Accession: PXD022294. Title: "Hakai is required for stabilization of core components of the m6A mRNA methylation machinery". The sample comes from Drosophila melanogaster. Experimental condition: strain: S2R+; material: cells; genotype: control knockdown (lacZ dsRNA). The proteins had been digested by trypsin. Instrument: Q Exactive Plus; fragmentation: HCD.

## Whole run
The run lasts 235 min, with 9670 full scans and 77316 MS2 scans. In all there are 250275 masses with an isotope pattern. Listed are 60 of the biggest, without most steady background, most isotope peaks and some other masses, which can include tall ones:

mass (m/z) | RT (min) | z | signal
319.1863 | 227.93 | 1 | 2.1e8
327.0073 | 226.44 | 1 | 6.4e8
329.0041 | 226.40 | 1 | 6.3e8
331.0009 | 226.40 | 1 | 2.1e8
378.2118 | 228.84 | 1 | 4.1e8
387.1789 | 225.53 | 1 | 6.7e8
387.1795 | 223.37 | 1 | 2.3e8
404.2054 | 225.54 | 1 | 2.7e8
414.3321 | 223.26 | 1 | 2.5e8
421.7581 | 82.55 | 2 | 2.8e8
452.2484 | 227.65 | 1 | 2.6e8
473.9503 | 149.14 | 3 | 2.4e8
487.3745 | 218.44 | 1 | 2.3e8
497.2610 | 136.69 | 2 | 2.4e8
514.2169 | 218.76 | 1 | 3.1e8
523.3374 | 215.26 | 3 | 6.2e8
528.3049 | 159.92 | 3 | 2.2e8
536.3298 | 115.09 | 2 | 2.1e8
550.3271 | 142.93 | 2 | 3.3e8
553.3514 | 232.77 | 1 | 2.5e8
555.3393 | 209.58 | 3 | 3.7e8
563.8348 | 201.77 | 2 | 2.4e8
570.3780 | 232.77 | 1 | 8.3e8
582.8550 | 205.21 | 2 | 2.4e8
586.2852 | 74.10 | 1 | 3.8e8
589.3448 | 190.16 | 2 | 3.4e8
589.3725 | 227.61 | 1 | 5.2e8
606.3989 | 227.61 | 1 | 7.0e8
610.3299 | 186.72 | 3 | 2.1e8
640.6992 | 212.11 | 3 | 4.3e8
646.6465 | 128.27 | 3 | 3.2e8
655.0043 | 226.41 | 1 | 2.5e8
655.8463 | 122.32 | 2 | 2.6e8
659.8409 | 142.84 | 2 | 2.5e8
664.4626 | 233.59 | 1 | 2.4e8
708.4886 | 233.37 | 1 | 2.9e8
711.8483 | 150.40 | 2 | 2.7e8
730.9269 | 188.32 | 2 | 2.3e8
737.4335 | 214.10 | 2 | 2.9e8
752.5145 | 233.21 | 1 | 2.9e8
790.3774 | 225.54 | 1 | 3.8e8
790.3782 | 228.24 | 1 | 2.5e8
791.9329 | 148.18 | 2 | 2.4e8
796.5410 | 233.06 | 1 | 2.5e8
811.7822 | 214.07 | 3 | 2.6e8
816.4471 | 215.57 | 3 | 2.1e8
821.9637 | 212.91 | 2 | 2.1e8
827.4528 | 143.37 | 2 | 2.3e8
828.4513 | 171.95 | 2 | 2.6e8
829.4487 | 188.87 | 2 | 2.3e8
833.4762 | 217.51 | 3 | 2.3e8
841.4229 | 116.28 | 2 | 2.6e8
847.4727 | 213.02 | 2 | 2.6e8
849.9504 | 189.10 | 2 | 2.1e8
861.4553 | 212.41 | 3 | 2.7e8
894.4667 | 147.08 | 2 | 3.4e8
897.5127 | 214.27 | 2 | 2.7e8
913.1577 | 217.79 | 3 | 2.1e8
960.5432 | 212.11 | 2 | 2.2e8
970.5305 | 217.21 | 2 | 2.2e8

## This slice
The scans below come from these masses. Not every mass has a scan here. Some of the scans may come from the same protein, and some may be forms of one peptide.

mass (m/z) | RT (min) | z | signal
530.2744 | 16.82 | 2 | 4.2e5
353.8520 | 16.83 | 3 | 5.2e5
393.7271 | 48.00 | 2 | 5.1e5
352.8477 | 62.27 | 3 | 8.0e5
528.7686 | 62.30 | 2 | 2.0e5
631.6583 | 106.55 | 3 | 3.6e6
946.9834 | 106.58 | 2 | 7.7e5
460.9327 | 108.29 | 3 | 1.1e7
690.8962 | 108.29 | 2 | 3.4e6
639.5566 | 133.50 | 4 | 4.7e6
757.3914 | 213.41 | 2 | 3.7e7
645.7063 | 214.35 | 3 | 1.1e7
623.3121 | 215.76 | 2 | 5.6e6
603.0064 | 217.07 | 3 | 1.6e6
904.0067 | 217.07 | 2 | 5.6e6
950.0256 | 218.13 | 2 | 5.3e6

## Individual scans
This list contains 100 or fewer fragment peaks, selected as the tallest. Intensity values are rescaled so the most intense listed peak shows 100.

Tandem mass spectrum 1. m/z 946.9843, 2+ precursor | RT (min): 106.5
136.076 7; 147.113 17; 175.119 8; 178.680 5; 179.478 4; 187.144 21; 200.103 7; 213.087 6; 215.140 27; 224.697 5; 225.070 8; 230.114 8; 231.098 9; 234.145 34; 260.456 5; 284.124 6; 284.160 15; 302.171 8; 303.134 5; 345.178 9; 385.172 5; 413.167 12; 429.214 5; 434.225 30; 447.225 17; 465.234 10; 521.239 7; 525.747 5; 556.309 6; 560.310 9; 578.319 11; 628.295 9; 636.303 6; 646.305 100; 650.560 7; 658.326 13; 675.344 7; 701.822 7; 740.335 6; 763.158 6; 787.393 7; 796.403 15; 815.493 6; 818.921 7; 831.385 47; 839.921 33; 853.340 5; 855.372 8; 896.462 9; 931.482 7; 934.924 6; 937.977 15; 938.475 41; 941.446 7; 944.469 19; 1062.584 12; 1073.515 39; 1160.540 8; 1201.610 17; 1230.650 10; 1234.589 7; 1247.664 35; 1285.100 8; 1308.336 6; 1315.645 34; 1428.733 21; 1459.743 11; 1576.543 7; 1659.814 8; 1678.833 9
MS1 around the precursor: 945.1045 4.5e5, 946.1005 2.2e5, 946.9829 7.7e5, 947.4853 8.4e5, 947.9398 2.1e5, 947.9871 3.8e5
Putative peptide: TLSYLNKELGQPDAESK
Confidence in the match: confident, 99%
Identified fragments: 147.11 y1; 234.15 y2; 434.23 y4; 646.31 y6; 831.39 y8; 944.47 y9; 1073.52 y10; 1201.61 y11; 1315.65 y12; 658.33 y12²⁺; 1428.73 y13; 796.40 y14²⁺; 1678.83 y15; 839.92 y15²⁺; 896.46 y16²⁺; 215.14 b2; 302.17 b3; 465.23 b4; 578.32 b5; 1062.58 b9; 560.31 b10²⁺; 1247.66 b11; 1459.74 b13; 1659.81 b15; 345.18 y3-H2O; 628.30 y6-H2O; 787.39 y14-H2O²⁺; 284.16 b3-H2O; 447.23 b4-H2O; 931.48 b8-H2O; 187.14 a2; 937.98 p-H2O²⁺; 938.48 p-NH3²⁺; 213.09 internal PD; 284.12 internal PDA; 413.17 internal PDAE; 136.08 immonium Y

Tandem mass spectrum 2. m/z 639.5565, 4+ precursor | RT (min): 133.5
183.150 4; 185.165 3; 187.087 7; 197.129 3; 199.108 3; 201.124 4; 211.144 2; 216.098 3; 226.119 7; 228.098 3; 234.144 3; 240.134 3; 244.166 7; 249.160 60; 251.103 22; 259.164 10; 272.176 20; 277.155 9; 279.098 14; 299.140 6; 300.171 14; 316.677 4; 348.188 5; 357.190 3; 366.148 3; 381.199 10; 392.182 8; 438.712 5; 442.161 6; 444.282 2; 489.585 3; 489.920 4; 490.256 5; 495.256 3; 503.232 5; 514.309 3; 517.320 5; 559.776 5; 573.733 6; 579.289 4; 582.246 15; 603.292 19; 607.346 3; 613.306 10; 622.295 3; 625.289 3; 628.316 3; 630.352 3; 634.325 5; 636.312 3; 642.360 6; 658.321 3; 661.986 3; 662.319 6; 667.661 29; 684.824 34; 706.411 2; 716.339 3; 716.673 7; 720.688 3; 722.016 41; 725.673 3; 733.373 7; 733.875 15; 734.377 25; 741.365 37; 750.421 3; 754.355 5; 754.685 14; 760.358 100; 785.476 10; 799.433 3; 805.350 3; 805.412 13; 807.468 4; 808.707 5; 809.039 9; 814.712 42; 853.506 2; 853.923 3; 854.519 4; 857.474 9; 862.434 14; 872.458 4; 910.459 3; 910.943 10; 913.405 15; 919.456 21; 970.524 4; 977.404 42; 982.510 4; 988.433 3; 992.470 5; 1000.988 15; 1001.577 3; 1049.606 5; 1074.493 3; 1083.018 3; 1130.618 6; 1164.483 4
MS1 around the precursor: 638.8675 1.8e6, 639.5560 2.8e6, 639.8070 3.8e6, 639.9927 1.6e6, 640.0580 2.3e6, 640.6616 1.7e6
Putative peptide: LYDYYNNKLYSLEDEDRVSR
Confidence in the match: confident, 99%
Identified fragments: 517.32 y4; 259.16 y4²⁺; 316.68 y5²⁺; 381.20 y6²⁺; 438.71 y7²⁺; 503.23 y8²⁺; 559.78 y9²⁺; 603.29 y10²⁺; 684.82 y11²⁺; 741.37 y12²⁺; 805.41 y13²⁺; 862.43 y14²⁺; 919.46 y15²⁺; 613.31 y15³⁺; 1000.99 y16²⁺; 667.66 y16³⁺; 722.02 y17³⁺; 760.36 y18³⁺; 814.71 y19³⁺; 277.16 b2; 392.18 b3; 1074.49 b8; 988.43 y8-NH3; 853.92 y14-NH3²⁺; 910.46 y15-H2O²⁺; 910.94 y15-NH3²⁺; 992.47 y16-NH3²⁺; 249.16 a2; 201.12 internal SL; 251.10 internal YS; 279.10 internal YD; 357.19 internal NNK; 442.16 internal YDY

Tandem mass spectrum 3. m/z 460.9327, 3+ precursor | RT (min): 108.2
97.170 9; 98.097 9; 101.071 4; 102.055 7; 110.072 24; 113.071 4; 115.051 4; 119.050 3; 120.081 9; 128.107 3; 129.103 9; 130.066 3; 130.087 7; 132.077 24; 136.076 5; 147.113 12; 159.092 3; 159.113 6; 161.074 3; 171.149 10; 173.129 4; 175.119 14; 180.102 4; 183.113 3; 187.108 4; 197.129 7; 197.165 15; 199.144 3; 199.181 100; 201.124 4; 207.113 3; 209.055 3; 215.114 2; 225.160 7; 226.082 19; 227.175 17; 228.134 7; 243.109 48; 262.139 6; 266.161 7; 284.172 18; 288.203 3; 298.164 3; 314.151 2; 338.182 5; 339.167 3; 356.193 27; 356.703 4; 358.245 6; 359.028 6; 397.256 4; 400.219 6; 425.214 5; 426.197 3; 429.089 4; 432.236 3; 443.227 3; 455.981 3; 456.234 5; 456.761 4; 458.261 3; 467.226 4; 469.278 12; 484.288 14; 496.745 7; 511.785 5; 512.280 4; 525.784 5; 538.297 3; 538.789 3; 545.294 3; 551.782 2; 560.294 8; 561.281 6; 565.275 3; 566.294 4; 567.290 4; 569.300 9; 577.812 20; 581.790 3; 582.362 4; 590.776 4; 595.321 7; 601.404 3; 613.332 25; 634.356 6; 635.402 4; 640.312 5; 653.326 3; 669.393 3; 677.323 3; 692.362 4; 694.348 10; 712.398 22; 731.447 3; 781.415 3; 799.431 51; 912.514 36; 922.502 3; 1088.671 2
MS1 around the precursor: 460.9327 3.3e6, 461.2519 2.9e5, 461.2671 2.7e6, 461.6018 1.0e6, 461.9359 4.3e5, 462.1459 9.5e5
Putative peptide: LINQLSVESLHK
Confidence in the match: confident, 99%
Identified fragments: 147.11 y1; 284.17 y2; 397.26 y3; 484.29 y4; 613.33 y5; 712.40 y6; 356.70 y6²⁺; 799.43 y7; 400.22 y7²⁺; 912.51 y8; 456.76 y8²⁺; 577.81 y10²⁺; 634.36 y11²⁺; 227.18 b2; 469.28 b4; 582.36 b5; 669.39 b6; 129.10 y1-H2O; 130.09 y1-NH3; 266.16 y2-H2O; 595.32 y5-H2O; 298.16 y5-H2O²⁺; 781.42 y7-H2O; 511.79 y9-H2O²⁺; 512.28 y9-NH3²⁺; 569.30 y10-NH3²⁺; 199.18 a2; 159.11 internal SV-CO; 173.13 internal LS-CO; 183.11 internal LS-H2O; 187.11 internal SV; 201.12 internal LS; 215.11 internal NQ-CO; 228.13 internal IN; 243.11 internal NQ; 338.18 internal SLH; 356.19 internal INQ; 443.23 internal NQLS; 467.23 internal ESLH; 101.07 immonium Q; 102.06 immonium E; 110.07 immonium H

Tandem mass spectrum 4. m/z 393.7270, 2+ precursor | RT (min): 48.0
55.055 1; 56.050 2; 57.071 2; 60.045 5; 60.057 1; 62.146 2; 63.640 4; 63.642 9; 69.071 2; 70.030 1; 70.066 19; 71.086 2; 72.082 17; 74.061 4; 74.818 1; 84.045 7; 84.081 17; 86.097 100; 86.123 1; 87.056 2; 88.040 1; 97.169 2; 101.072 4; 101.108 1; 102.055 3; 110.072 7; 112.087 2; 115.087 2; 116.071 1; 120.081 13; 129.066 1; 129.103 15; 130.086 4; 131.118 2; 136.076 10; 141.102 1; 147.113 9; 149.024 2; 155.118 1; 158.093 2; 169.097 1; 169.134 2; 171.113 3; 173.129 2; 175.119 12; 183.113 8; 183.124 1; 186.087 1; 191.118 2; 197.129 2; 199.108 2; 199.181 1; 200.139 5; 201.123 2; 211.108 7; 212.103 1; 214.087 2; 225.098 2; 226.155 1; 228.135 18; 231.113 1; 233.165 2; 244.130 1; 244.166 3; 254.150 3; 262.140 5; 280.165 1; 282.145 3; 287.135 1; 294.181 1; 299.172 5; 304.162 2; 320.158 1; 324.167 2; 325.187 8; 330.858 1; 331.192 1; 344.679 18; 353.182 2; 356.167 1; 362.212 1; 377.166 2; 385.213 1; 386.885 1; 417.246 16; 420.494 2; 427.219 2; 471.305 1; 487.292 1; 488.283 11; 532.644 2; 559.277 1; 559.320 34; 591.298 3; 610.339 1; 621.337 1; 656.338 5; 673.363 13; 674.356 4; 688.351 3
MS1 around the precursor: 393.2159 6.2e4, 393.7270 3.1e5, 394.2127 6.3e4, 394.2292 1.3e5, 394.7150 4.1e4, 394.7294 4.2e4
Putative peptide: LNAALER
Confidence in the match: confident, 99%
Identified fragments: 175.12 y1; 304.16 y2; 417.25 y3; 488.28 y4; 559.32 y5; 280.17 y5²⁺; 673.36 y6; 228.14 b2; 299.17 b3; 158.09 y1-NH3; 287.14 y2-NH3; 656.34 y6-NH3; 211.11 b2-NH3; 282.15 b3-NH3; 353.18 b4-NH3; 200.14 a2; 385.21 p-NH3²⁺; 186.09 internal NA; 84.05 immonium E-H2O; 86.10 immonium L/I; 87.06 immonium N; 102.06 immonium E; 112.09 immonium R-NH3

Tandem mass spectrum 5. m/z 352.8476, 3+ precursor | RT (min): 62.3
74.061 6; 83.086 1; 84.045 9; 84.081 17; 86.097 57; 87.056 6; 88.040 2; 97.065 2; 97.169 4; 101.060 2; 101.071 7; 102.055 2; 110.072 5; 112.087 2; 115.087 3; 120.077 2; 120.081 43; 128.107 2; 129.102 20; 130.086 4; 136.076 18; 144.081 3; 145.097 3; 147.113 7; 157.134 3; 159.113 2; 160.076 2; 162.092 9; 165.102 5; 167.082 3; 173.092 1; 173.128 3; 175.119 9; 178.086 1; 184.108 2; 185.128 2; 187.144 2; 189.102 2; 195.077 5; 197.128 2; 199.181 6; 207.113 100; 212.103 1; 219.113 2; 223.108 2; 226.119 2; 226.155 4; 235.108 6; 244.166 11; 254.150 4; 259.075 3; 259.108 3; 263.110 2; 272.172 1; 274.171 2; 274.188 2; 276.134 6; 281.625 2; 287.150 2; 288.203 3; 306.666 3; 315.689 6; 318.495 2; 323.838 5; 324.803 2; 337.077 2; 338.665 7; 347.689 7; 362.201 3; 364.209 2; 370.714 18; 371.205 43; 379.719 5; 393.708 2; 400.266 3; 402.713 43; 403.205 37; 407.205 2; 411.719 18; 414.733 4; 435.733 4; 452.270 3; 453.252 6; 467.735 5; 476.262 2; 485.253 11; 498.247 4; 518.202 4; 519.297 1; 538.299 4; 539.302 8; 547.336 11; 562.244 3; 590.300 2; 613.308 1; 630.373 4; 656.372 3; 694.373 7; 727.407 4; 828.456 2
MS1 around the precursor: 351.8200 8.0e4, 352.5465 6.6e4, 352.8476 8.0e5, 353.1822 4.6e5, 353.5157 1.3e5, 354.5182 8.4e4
Putative peptide: SFQM[+15.9949]FRPK
Confidence in the match: confident, 99%
Identified fragments: 147.11 y1; 74.06 y1²⁺; 244.17 y2; 400.27 y3; 547.34 y4; 274.17 y4²⁺; 694.37 y5; 347.69 y5²⁺; 411.72 y6²⁺; 485.25 y7²⁺; 323.84 y7³⁺; 235.11 b2; 129.10 y1-H2O; 130.09 y1-NH3; 226.16 y2-H2O; 630.37 y5-CH4SO; 315.69 y5-CH4SO²⁺; 379.72 y6-CH4SO²⁺; 403.21 y6-NH3²⁺; 453.25 y7-CH4SO²⁺; 207.11 a2; 84.05 immonium Q-NH3; 84.08 immonium K-NH3; 101.07 immonium Q; 112.09 immonium R-NH3; 120.08 immonium F

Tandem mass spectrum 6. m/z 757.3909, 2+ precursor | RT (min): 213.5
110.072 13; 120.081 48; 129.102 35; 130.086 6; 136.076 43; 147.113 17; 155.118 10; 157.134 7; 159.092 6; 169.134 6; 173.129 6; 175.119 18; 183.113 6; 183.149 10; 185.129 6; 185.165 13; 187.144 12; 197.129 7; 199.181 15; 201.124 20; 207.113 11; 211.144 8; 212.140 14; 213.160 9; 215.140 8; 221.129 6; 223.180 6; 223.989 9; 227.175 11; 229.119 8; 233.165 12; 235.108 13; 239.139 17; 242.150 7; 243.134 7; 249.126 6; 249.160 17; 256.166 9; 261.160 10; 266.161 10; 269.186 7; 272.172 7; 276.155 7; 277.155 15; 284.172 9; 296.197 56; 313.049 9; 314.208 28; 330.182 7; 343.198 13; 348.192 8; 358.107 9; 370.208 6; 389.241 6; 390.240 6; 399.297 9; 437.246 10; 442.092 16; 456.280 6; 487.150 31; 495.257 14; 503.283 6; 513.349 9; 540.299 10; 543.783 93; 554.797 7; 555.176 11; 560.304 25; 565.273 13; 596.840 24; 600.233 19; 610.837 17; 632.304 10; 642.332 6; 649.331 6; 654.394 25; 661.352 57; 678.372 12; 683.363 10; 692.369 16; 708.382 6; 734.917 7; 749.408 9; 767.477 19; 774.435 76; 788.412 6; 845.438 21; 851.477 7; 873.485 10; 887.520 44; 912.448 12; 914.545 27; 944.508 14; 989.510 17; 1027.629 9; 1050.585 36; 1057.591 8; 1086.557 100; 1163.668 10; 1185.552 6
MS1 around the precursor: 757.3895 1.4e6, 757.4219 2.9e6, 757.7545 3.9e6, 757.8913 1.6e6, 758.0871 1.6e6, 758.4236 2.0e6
Putative peptide: C[+125.0477]EEIFLGSLLHK
Confidence in the match: fairly confident, 90%
Identified fragments: 147.11 y1; 284.17 y2; 654.39 y6; 767.48 y7; 914.55 y8; 1027.63 y9; 358.11 b2; 487.15 b3; 600.23 b4; 129.10 y1-H2O; 130.09 y1-NH3; 266.16 y2-H2O; 110.07 immonium H; 120.08 immonium F

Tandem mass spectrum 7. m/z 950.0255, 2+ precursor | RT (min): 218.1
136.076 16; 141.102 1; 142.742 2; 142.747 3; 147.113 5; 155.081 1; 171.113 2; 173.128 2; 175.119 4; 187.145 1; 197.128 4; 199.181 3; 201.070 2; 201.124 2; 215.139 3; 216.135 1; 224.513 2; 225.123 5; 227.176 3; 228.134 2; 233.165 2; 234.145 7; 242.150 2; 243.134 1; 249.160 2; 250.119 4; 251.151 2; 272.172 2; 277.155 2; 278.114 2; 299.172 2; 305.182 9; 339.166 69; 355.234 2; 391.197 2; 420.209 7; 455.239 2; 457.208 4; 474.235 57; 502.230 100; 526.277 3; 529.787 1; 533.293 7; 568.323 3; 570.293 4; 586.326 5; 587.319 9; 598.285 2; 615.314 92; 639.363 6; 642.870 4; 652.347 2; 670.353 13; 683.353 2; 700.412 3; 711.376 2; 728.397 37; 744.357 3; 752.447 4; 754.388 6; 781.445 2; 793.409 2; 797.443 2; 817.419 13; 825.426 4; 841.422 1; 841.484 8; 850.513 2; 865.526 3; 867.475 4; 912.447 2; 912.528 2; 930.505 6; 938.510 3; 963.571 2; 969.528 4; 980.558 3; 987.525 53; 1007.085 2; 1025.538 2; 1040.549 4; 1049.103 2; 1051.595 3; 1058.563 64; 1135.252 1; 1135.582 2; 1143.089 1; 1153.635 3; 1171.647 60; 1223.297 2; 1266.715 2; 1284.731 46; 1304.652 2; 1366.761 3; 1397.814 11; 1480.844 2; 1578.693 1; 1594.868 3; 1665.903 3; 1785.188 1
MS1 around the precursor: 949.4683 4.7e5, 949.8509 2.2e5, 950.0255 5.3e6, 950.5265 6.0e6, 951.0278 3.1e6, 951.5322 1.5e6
Putative peptide: [-17.0265]-QLNYLLLAGLFHLDASK
Confidence in the match: confident, 99%
Identified fragments: 147.11 y1; 234.15 y2; 305.18 y3; 420.21 y4; 533.29 y5; 670.35 y6; 817.42 y7; 930.51 y8; 987.53 y9; 1058.56 y10; 529.79 y10²⁺; 1171.65 y11; 586.33 y11²⁺; 1284.73 y12; 642.87 y12²⁺; 1397.81 y13; 225.12 b2; 339.17 b3; 502.23 b4; 615.31 b5; 728.40 b6; 841.48 b7; 912.53 b8; 1366.76 b12; 1594.87 b14; 1665.90 b15; 216.14 y2-H2O; 652.35 y6-H2O; 1040.55 y10-H2O; 1153.64 y11-H2O; 1266.72 y12-H2O; 598.29 b5-NH3; 711.38 b6-NH3; 197.13 a2; 474.24 a4; 587.32 a5; 171.11 internal GL; 199.18 internal LL-CO; 227.18 internal LL; 228.13 internal LN; 242.15 internal LAG; 249.16 internal YL-CO; 250.12 internal NY-CO; 251.15 internal HL; 277.16 internal YL; 278.11 internal NY; 355.23 internal LLAG; 391.20 internal LNY; 455.24 internal GLFH; 136.08 immonium Y

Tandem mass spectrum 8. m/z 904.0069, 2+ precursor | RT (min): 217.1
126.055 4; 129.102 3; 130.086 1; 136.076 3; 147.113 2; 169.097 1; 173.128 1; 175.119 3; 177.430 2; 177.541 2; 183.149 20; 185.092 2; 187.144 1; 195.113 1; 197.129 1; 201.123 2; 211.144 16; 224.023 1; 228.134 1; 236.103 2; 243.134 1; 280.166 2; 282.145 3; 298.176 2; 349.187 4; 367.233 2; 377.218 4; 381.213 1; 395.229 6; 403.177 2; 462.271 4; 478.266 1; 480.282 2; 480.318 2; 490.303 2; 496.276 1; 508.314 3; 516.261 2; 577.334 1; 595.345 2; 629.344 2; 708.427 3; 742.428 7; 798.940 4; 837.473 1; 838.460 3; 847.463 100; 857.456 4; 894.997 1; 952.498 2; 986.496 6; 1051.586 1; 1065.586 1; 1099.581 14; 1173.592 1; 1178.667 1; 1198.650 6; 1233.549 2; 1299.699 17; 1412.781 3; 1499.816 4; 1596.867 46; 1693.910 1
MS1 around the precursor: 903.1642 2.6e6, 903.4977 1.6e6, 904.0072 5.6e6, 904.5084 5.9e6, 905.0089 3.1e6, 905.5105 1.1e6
Putative peptide: IPPSITVLEDLIIC[+125.0477]R
Confidence in the match: confident, 99%
Identified fragments: 175.12 y1; 403.18 y2; 516.26 y3; 629.34 y4; 742.43 y5; 857.46 y6; 986.50 y7; 1099.58 y8; 1198.65 y9; 1299.70 y10; 1412.78 y11; 1499.82 y12; 1596.87 y13; 798.94 y13²⁺; 1693.91 y14; 847.46 y14²⁺; 211.14 b2; 395.23 b4; 508.31 b5; 708.43 b7; 1065.59 b10; 1178.67 b11; 838.46 y14-H2O²⁺; 377.22 b4-H2O; 490.30 b5-H2O; 183.15 a2; 367.23 a4; 480.32 a5; 895.00 p-H2O²⁺; 173.13 internal SI-CO; 185.09 internal PS; 195.11 internal PP; 201.12 internal SI; 243.13 internal LE; 280.17 internal PSI-H2O; 282.15 internal PPS; 298.18 internal PSI; 496.28 internal PPSIT; 595.35 internal PPSITV

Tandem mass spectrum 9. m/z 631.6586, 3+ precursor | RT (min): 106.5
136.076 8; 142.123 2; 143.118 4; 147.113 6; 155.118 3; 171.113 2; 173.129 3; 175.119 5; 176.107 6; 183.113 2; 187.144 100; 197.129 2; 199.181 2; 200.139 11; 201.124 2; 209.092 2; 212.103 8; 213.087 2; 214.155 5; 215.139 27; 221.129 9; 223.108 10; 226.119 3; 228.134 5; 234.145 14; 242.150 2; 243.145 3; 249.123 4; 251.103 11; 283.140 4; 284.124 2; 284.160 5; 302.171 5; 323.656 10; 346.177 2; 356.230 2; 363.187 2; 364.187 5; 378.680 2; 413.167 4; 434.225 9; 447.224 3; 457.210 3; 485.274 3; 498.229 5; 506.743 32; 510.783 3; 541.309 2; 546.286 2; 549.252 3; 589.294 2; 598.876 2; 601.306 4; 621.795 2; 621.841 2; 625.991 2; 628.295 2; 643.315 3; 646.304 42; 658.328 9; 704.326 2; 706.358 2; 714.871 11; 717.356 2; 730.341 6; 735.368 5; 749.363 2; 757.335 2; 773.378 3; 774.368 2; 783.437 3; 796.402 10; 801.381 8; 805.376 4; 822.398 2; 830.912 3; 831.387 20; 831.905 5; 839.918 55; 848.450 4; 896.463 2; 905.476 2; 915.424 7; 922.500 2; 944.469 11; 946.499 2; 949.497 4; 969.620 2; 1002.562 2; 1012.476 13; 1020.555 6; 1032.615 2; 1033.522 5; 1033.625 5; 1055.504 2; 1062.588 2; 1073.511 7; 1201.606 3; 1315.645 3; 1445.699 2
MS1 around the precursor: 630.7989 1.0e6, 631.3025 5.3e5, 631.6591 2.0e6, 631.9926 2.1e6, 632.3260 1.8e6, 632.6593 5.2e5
Same neutral mass as scan 1, at another charge and at about the same time. The peaks in common include scan 1's y9, y10, y11, y12, y12²⁺, y14²⁺, y15²⁺ and y16²⁺.
Putative peptide: TLSYLNKELGQPDAESK
Confidence in the match: confident, 99%
Identified fragments: 147.11 y1; 234.15 y2; 363.19 y3; 434.23 y4; 549.25 y5; 646.30 y6; 323.66 y6²⁺; 774.37 y7; 831.39 y8; 944.47 y9; 1073.51 y10; 1201.61 y11; 601.31 y11²⁺; 1315.65 y12; 658.33 y12²⁺; 714.87 y13²⁺; 796.40 y14²⁺; 839.92 y15²⁺; 896.46 y16²⁺; 215.14 b2; 302.17 b3; 949.50 b8; 1062.59 b9; 628.30 y6-H2O; 757.34 y7-NH3; 378.68 y7-H2O²⁺; 1055.50 y10-H2O; 706.36 y13-NH3²⁺; 830.91 y15-H2O²⁺; 197.13 b2-H2O; 284.16 b3-H2O; 447.22 b4-H2O; 187.14 a2; 143.12 internal LG-CO; 171.11 internal LG; 173.13 internal LS-CO; 183.11 internal LS-H2O; 200.14 internal LN-CO; 201.12 internal LS; 213.09 internal PD; 223.11 internal SY-CO; 226.12 internal QP; 228.13 internal LN; 243.15 internal NK; 251.10 internal SY; 283.14 internal GQP; 284.12 internal PDA; 346.18 internal LSY-H2O; 356.23 internal LNK; 364.19 internal LSY; 413.17 internal PDAE; 485.27 internal LNKE; 136.08 immonium Y

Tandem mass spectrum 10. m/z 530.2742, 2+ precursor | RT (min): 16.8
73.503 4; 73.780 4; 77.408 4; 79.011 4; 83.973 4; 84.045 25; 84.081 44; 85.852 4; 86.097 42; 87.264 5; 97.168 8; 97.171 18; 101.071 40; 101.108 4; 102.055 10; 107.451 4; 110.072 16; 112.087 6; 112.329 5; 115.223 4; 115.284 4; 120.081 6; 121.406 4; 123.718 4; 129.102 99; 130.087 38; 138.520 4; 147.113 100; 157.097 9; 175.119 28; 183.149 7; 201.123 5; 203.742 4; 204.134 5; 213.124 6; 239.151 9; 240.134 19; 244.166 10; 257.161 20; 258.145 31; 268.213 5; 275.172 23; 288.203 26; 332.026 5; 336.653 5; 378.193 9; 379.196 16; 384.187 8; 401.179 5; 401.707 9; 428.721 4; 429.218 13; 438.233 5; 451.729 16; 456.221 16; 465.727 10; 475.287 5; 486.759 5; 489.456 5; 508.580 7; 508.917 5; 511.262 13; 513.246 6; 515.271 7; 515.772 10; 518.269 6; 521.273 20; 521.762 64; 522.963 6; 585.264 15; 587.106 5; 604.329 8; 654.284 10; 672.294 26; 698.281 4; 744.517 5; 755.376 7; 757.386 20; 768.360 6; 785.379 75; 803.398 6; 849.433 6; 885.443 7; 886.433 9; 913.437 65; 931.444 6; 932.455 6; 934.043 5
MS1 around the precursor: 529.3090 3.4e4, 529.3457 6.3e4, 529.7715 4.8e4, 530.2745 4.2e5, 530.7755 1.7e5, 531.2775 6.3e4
Putative peptide: SPRDESLQK
Confidence in the match: confident, 99%
Identified fragments: 147.11 y1; 275.17 y2; 475.29 y4; 604.33 y5; 438.23 y7²⁺; 486.76 y8²⁺; 456.22 b4; 585.26 b5; 672.29 b6; 336.65 b6²⁺; 785.38 b7; 913.44 b8; 129.10 y1-H2O; 130.09 y1-NH3; 257.16 y2-H2O; 258.15 y2-NH3; 654.28 b6-H2O; 768.36 b7-NH3; 384.19 b7-H2O²⁺; 157.10 a2; 757.39 a7; 885.44 a8; 521.27 p-H2O²⁺; 521.76 p-NH3²⁺; 201.12 internal SL; 401.18 internal RDE; 84.05 immonium E-H2O; 84.08 immonium K-NH3; 86.10 immonium L/I; 101.07 immonium Q; 101.11 immonium K; 102.06 immonium E; 112.09 immonium R-NH3

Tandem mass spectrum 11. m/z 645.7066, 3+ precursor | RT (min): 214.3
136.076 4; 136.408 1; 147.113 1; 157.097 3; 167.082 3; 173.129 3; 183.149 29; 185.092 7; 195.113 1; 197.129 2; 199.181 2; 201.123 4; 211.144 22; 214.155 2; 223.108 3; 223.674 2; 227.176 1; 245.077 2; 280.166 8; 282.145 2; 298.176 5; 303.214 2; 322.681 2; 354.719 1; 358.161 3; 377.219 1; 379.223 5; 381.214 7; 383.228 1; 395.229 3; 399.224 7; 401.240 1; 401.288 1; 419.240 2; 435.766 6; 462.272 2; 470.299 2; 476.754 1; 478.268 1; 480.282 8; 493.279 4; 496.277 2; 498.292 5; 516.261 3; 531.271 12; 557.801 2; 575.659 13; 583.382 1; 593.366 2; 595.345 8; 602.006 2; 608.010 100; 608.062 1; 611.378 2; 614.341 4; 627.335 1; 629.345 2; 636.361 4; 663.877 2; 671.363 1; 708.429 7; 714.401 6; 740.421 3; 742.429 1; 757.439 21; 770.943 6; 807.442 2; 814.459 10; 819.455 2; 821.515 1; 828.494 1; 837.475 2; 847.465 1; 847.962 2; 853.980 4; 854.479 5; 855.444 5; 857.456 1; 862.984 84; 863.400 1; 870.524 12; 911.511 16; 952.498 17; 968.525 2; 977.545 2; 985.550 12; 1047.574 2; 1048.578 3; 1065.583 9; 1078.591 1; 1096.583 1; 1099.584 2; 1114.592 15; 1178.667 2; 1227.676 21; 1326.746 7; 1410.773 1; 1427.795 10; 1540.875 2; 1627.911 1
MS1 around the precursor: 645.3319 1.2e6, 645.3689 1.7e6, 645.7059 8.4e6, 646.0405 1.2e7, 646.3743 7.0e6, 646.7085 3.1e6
Against scan 8, the neutral mass is about 128.10 Da heavier. Recurring here: scan 8's b2, b4, b7, b10 and b11. Moved by the same mass: scan 8's y1 to 303.21 (y2 here), y2 to 531.27 (y3 here), y4 to 757.44 (y5 here), y5 to 870.52 (y6 here), y6 to 985.55 (y7 here).
Putative peptide: IPPSITVLEDLIIC[+125.0477]RK
Confidence in the match: confident, 99%
Identified fragments: 147.11 y1; 303.21 y2; 531.27 y3; 322.68 y4²⁺; 757.44 y5; 379.22 y5²⁺; 870.52 y6; 435.77 y6²⁺; 985.55 y7; 493.28 y7²⁺; 1114.59 y8; 557.80 y8²⁺; 1227.68 y9; 614.34 y9²⁺; 1326.75 y10; 663.88 y10²⁺; 1427.80 y11; 714.40 y11²⁺; 1540.88 y12; 770.94 y12²⁺; 1627.91 y13; 814.46 y13²⁺; 862.98 y14²⁺; 575.66 y14³⁺; 911.51 y15²⁺; 608.01 y15³⁺; 211.14 b2; 395.23 b4; 708.43 b7; 821.52 b8; 1065.58 b10; 1178.67 b11; 968.53 y7-NH3; 1096.58 y8-H2O; 1410.77 y11-NH3; 853.98 y14-H2O²⁺; 854.48 y14-NH3²⁺; 377.22 b4-H2O; 1047.57 b10-H2O; 183.15 a2; 157.10 internal PS-CO; 167.08 internal PS-H2O; 173.13 internal SI-CO; 185.09 internal PS; 195.11 internal PP; 199.18 internal LI-CO; 201.12 internal SI; 227.18 internal LI; 245.08 internal ED; 280.17 internal PSI-H2O; 282.15 internal PPS; 298.18 internal PSI; 358.16 internal LED; 399.22 internal PSIT; 401.24 internal SITV; 496.28 internal PPSIT; 498.29 internal PSITV; 595.35 internal PPSITV; 611.38 internal PSITVL

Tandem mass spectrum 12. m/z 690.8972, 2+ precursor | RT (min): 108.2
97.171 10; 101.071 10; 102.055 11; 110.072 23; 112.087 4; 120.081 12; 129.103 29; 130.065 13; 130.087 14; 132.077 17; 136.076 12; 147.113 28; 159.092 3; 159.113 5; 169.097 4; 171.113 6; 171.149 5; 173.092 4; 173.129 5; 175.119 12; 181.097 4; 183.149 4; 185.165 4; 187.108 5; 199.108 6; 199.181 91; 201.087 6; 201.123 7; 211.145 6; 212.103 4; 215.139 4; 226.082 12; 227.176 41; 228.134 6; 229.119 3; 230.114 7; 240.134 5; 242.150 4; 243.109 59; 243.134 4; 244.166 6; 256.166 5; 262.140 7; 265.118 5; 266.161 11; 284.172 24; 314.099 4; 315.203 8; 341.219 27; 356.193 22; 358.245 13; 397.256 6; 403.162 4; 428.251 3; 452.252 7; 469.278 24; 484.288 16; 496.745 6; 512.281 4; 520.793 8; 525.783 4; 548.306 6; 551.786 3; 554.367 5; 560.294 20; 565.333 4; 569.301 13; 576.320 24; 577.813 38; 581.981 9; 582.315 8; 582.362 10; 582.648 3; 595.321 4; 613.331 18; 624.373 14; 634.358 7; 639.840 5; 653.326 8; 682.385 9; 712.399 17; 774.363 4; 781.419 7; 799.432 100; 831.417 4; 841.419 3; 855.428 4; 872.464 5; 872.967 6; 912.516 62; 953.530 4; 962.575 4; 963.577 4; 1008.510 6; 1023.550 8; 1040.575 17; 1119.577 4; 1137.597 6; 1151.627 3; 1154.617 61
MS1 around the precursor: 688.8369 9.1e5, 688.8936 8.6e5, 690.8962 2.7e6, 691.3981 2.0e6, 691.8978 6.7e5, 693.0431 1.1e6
The same neutral mass as scan 3, in a different charge state and at about the same time. Recurring here: scan 3's y3, y4, y5, y6, y7, y8, y10²⁺ and y11²⁺.
Putative peptide: LINQLSVESLHK
Confidence in the match: confident, 99%
Identified fragments: 147.11 y1; 284.17 y2; 397.26 y3; 484.29 y4; 613.33 y5; 712.40 y6; 799.43 y7; 912.52 y8; 1040.58 y9; 520.79 y9²⁺; 1154.62 y10; 577.81 y10²⁺; 634.36 y11²⁺; 227.18 b2; 341.22 b3; 469.28 b4; 582.36 b5; 129.10 y1-H2O; 130.09 y1-NH3; 266.16 y2-H2O; 595.32 y5-H2O; 781.42 y7-H2O; 1023.55 y9-NH3; 512.28 y9-NH3²⁺; 1137.60 y10-NH3; 569.30 y10-NH3²⁺; 452.25 b4-NH3; 565.33 b5-NH3; 199.18 a2; 554.37 a5; 682.39 p-NH3²⁺; 159.11 internal SV-CO; 169.10 internal SV-H2O; 173.13 internal LS-CO; 187.11 internal SV; 201.12 internal LS; 228.13 internal IN; 229.12 internal VE; 242.15 internal QL; 243.11 internal NQ; 356.19 internal INQ; 428.25 internal QLSV; 101.07 immonium Q; 102.06 immonium E; 110.07 immonium H

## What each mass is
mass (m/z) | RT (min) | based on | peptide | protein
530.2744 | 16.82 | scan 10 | SPRDESLQK | Mybbp1A
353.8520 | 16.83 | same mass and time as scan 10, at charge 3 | SPRDESLQK | Mybbp1A
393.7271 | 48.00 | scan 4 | LNAALER | Mybbp1A
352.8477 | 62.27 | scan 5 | SFQM[+15.9949]FRPK | Mybbp1A
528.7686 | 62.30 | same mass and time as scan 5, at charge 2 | SFQM[+15.9949]FRPK | Mybbp1A
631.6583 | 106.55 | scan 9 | TLSYLNKELGQPDAESK | Mybbp1A
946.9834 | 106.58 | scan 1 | TLSYLNKELGQPDAESK | Mybbp1A
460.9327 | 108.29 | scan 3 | LINQLSVESLHK | Mybbp1A
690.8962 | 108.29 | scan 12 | LINQLSVESLHK | Mybbp1A
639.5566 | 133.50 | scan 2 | LYDYYNNKLYSLEDEDRVSR | Mybbp1A
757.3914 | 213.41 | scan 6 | C[+125.0477]EEIFLGSLLHK | Mybbp1A
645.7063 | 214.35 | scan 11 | IPPSITVLEDLIIC[+125.0477]RK | Mybbp1A
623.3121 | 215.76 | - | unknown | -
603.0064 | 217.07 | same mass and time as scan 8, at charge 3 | IPPSITVLEDLIIC[+125.0477]R | Mybbp1A
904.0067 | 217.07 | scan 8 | IPPSITVLEDLIIC[+125.0477]R | Mybbp1A
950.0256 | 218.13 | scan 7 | [-17.0265]-QLNYLLLAGLFHLDASK | Mybbp1A

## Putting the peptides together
- Scans 1, 2, 3, 4, 5, 6, 7, 8, 9, 10, 11 and 12: 10 peptides of Myb-binding protein 1A (Mybbp1A, Q9W5E4). These scans cover residues 453-484, 510-526, 545-556, 570-586, 589-597, 635-650 and 804-818 of its 1133 residues.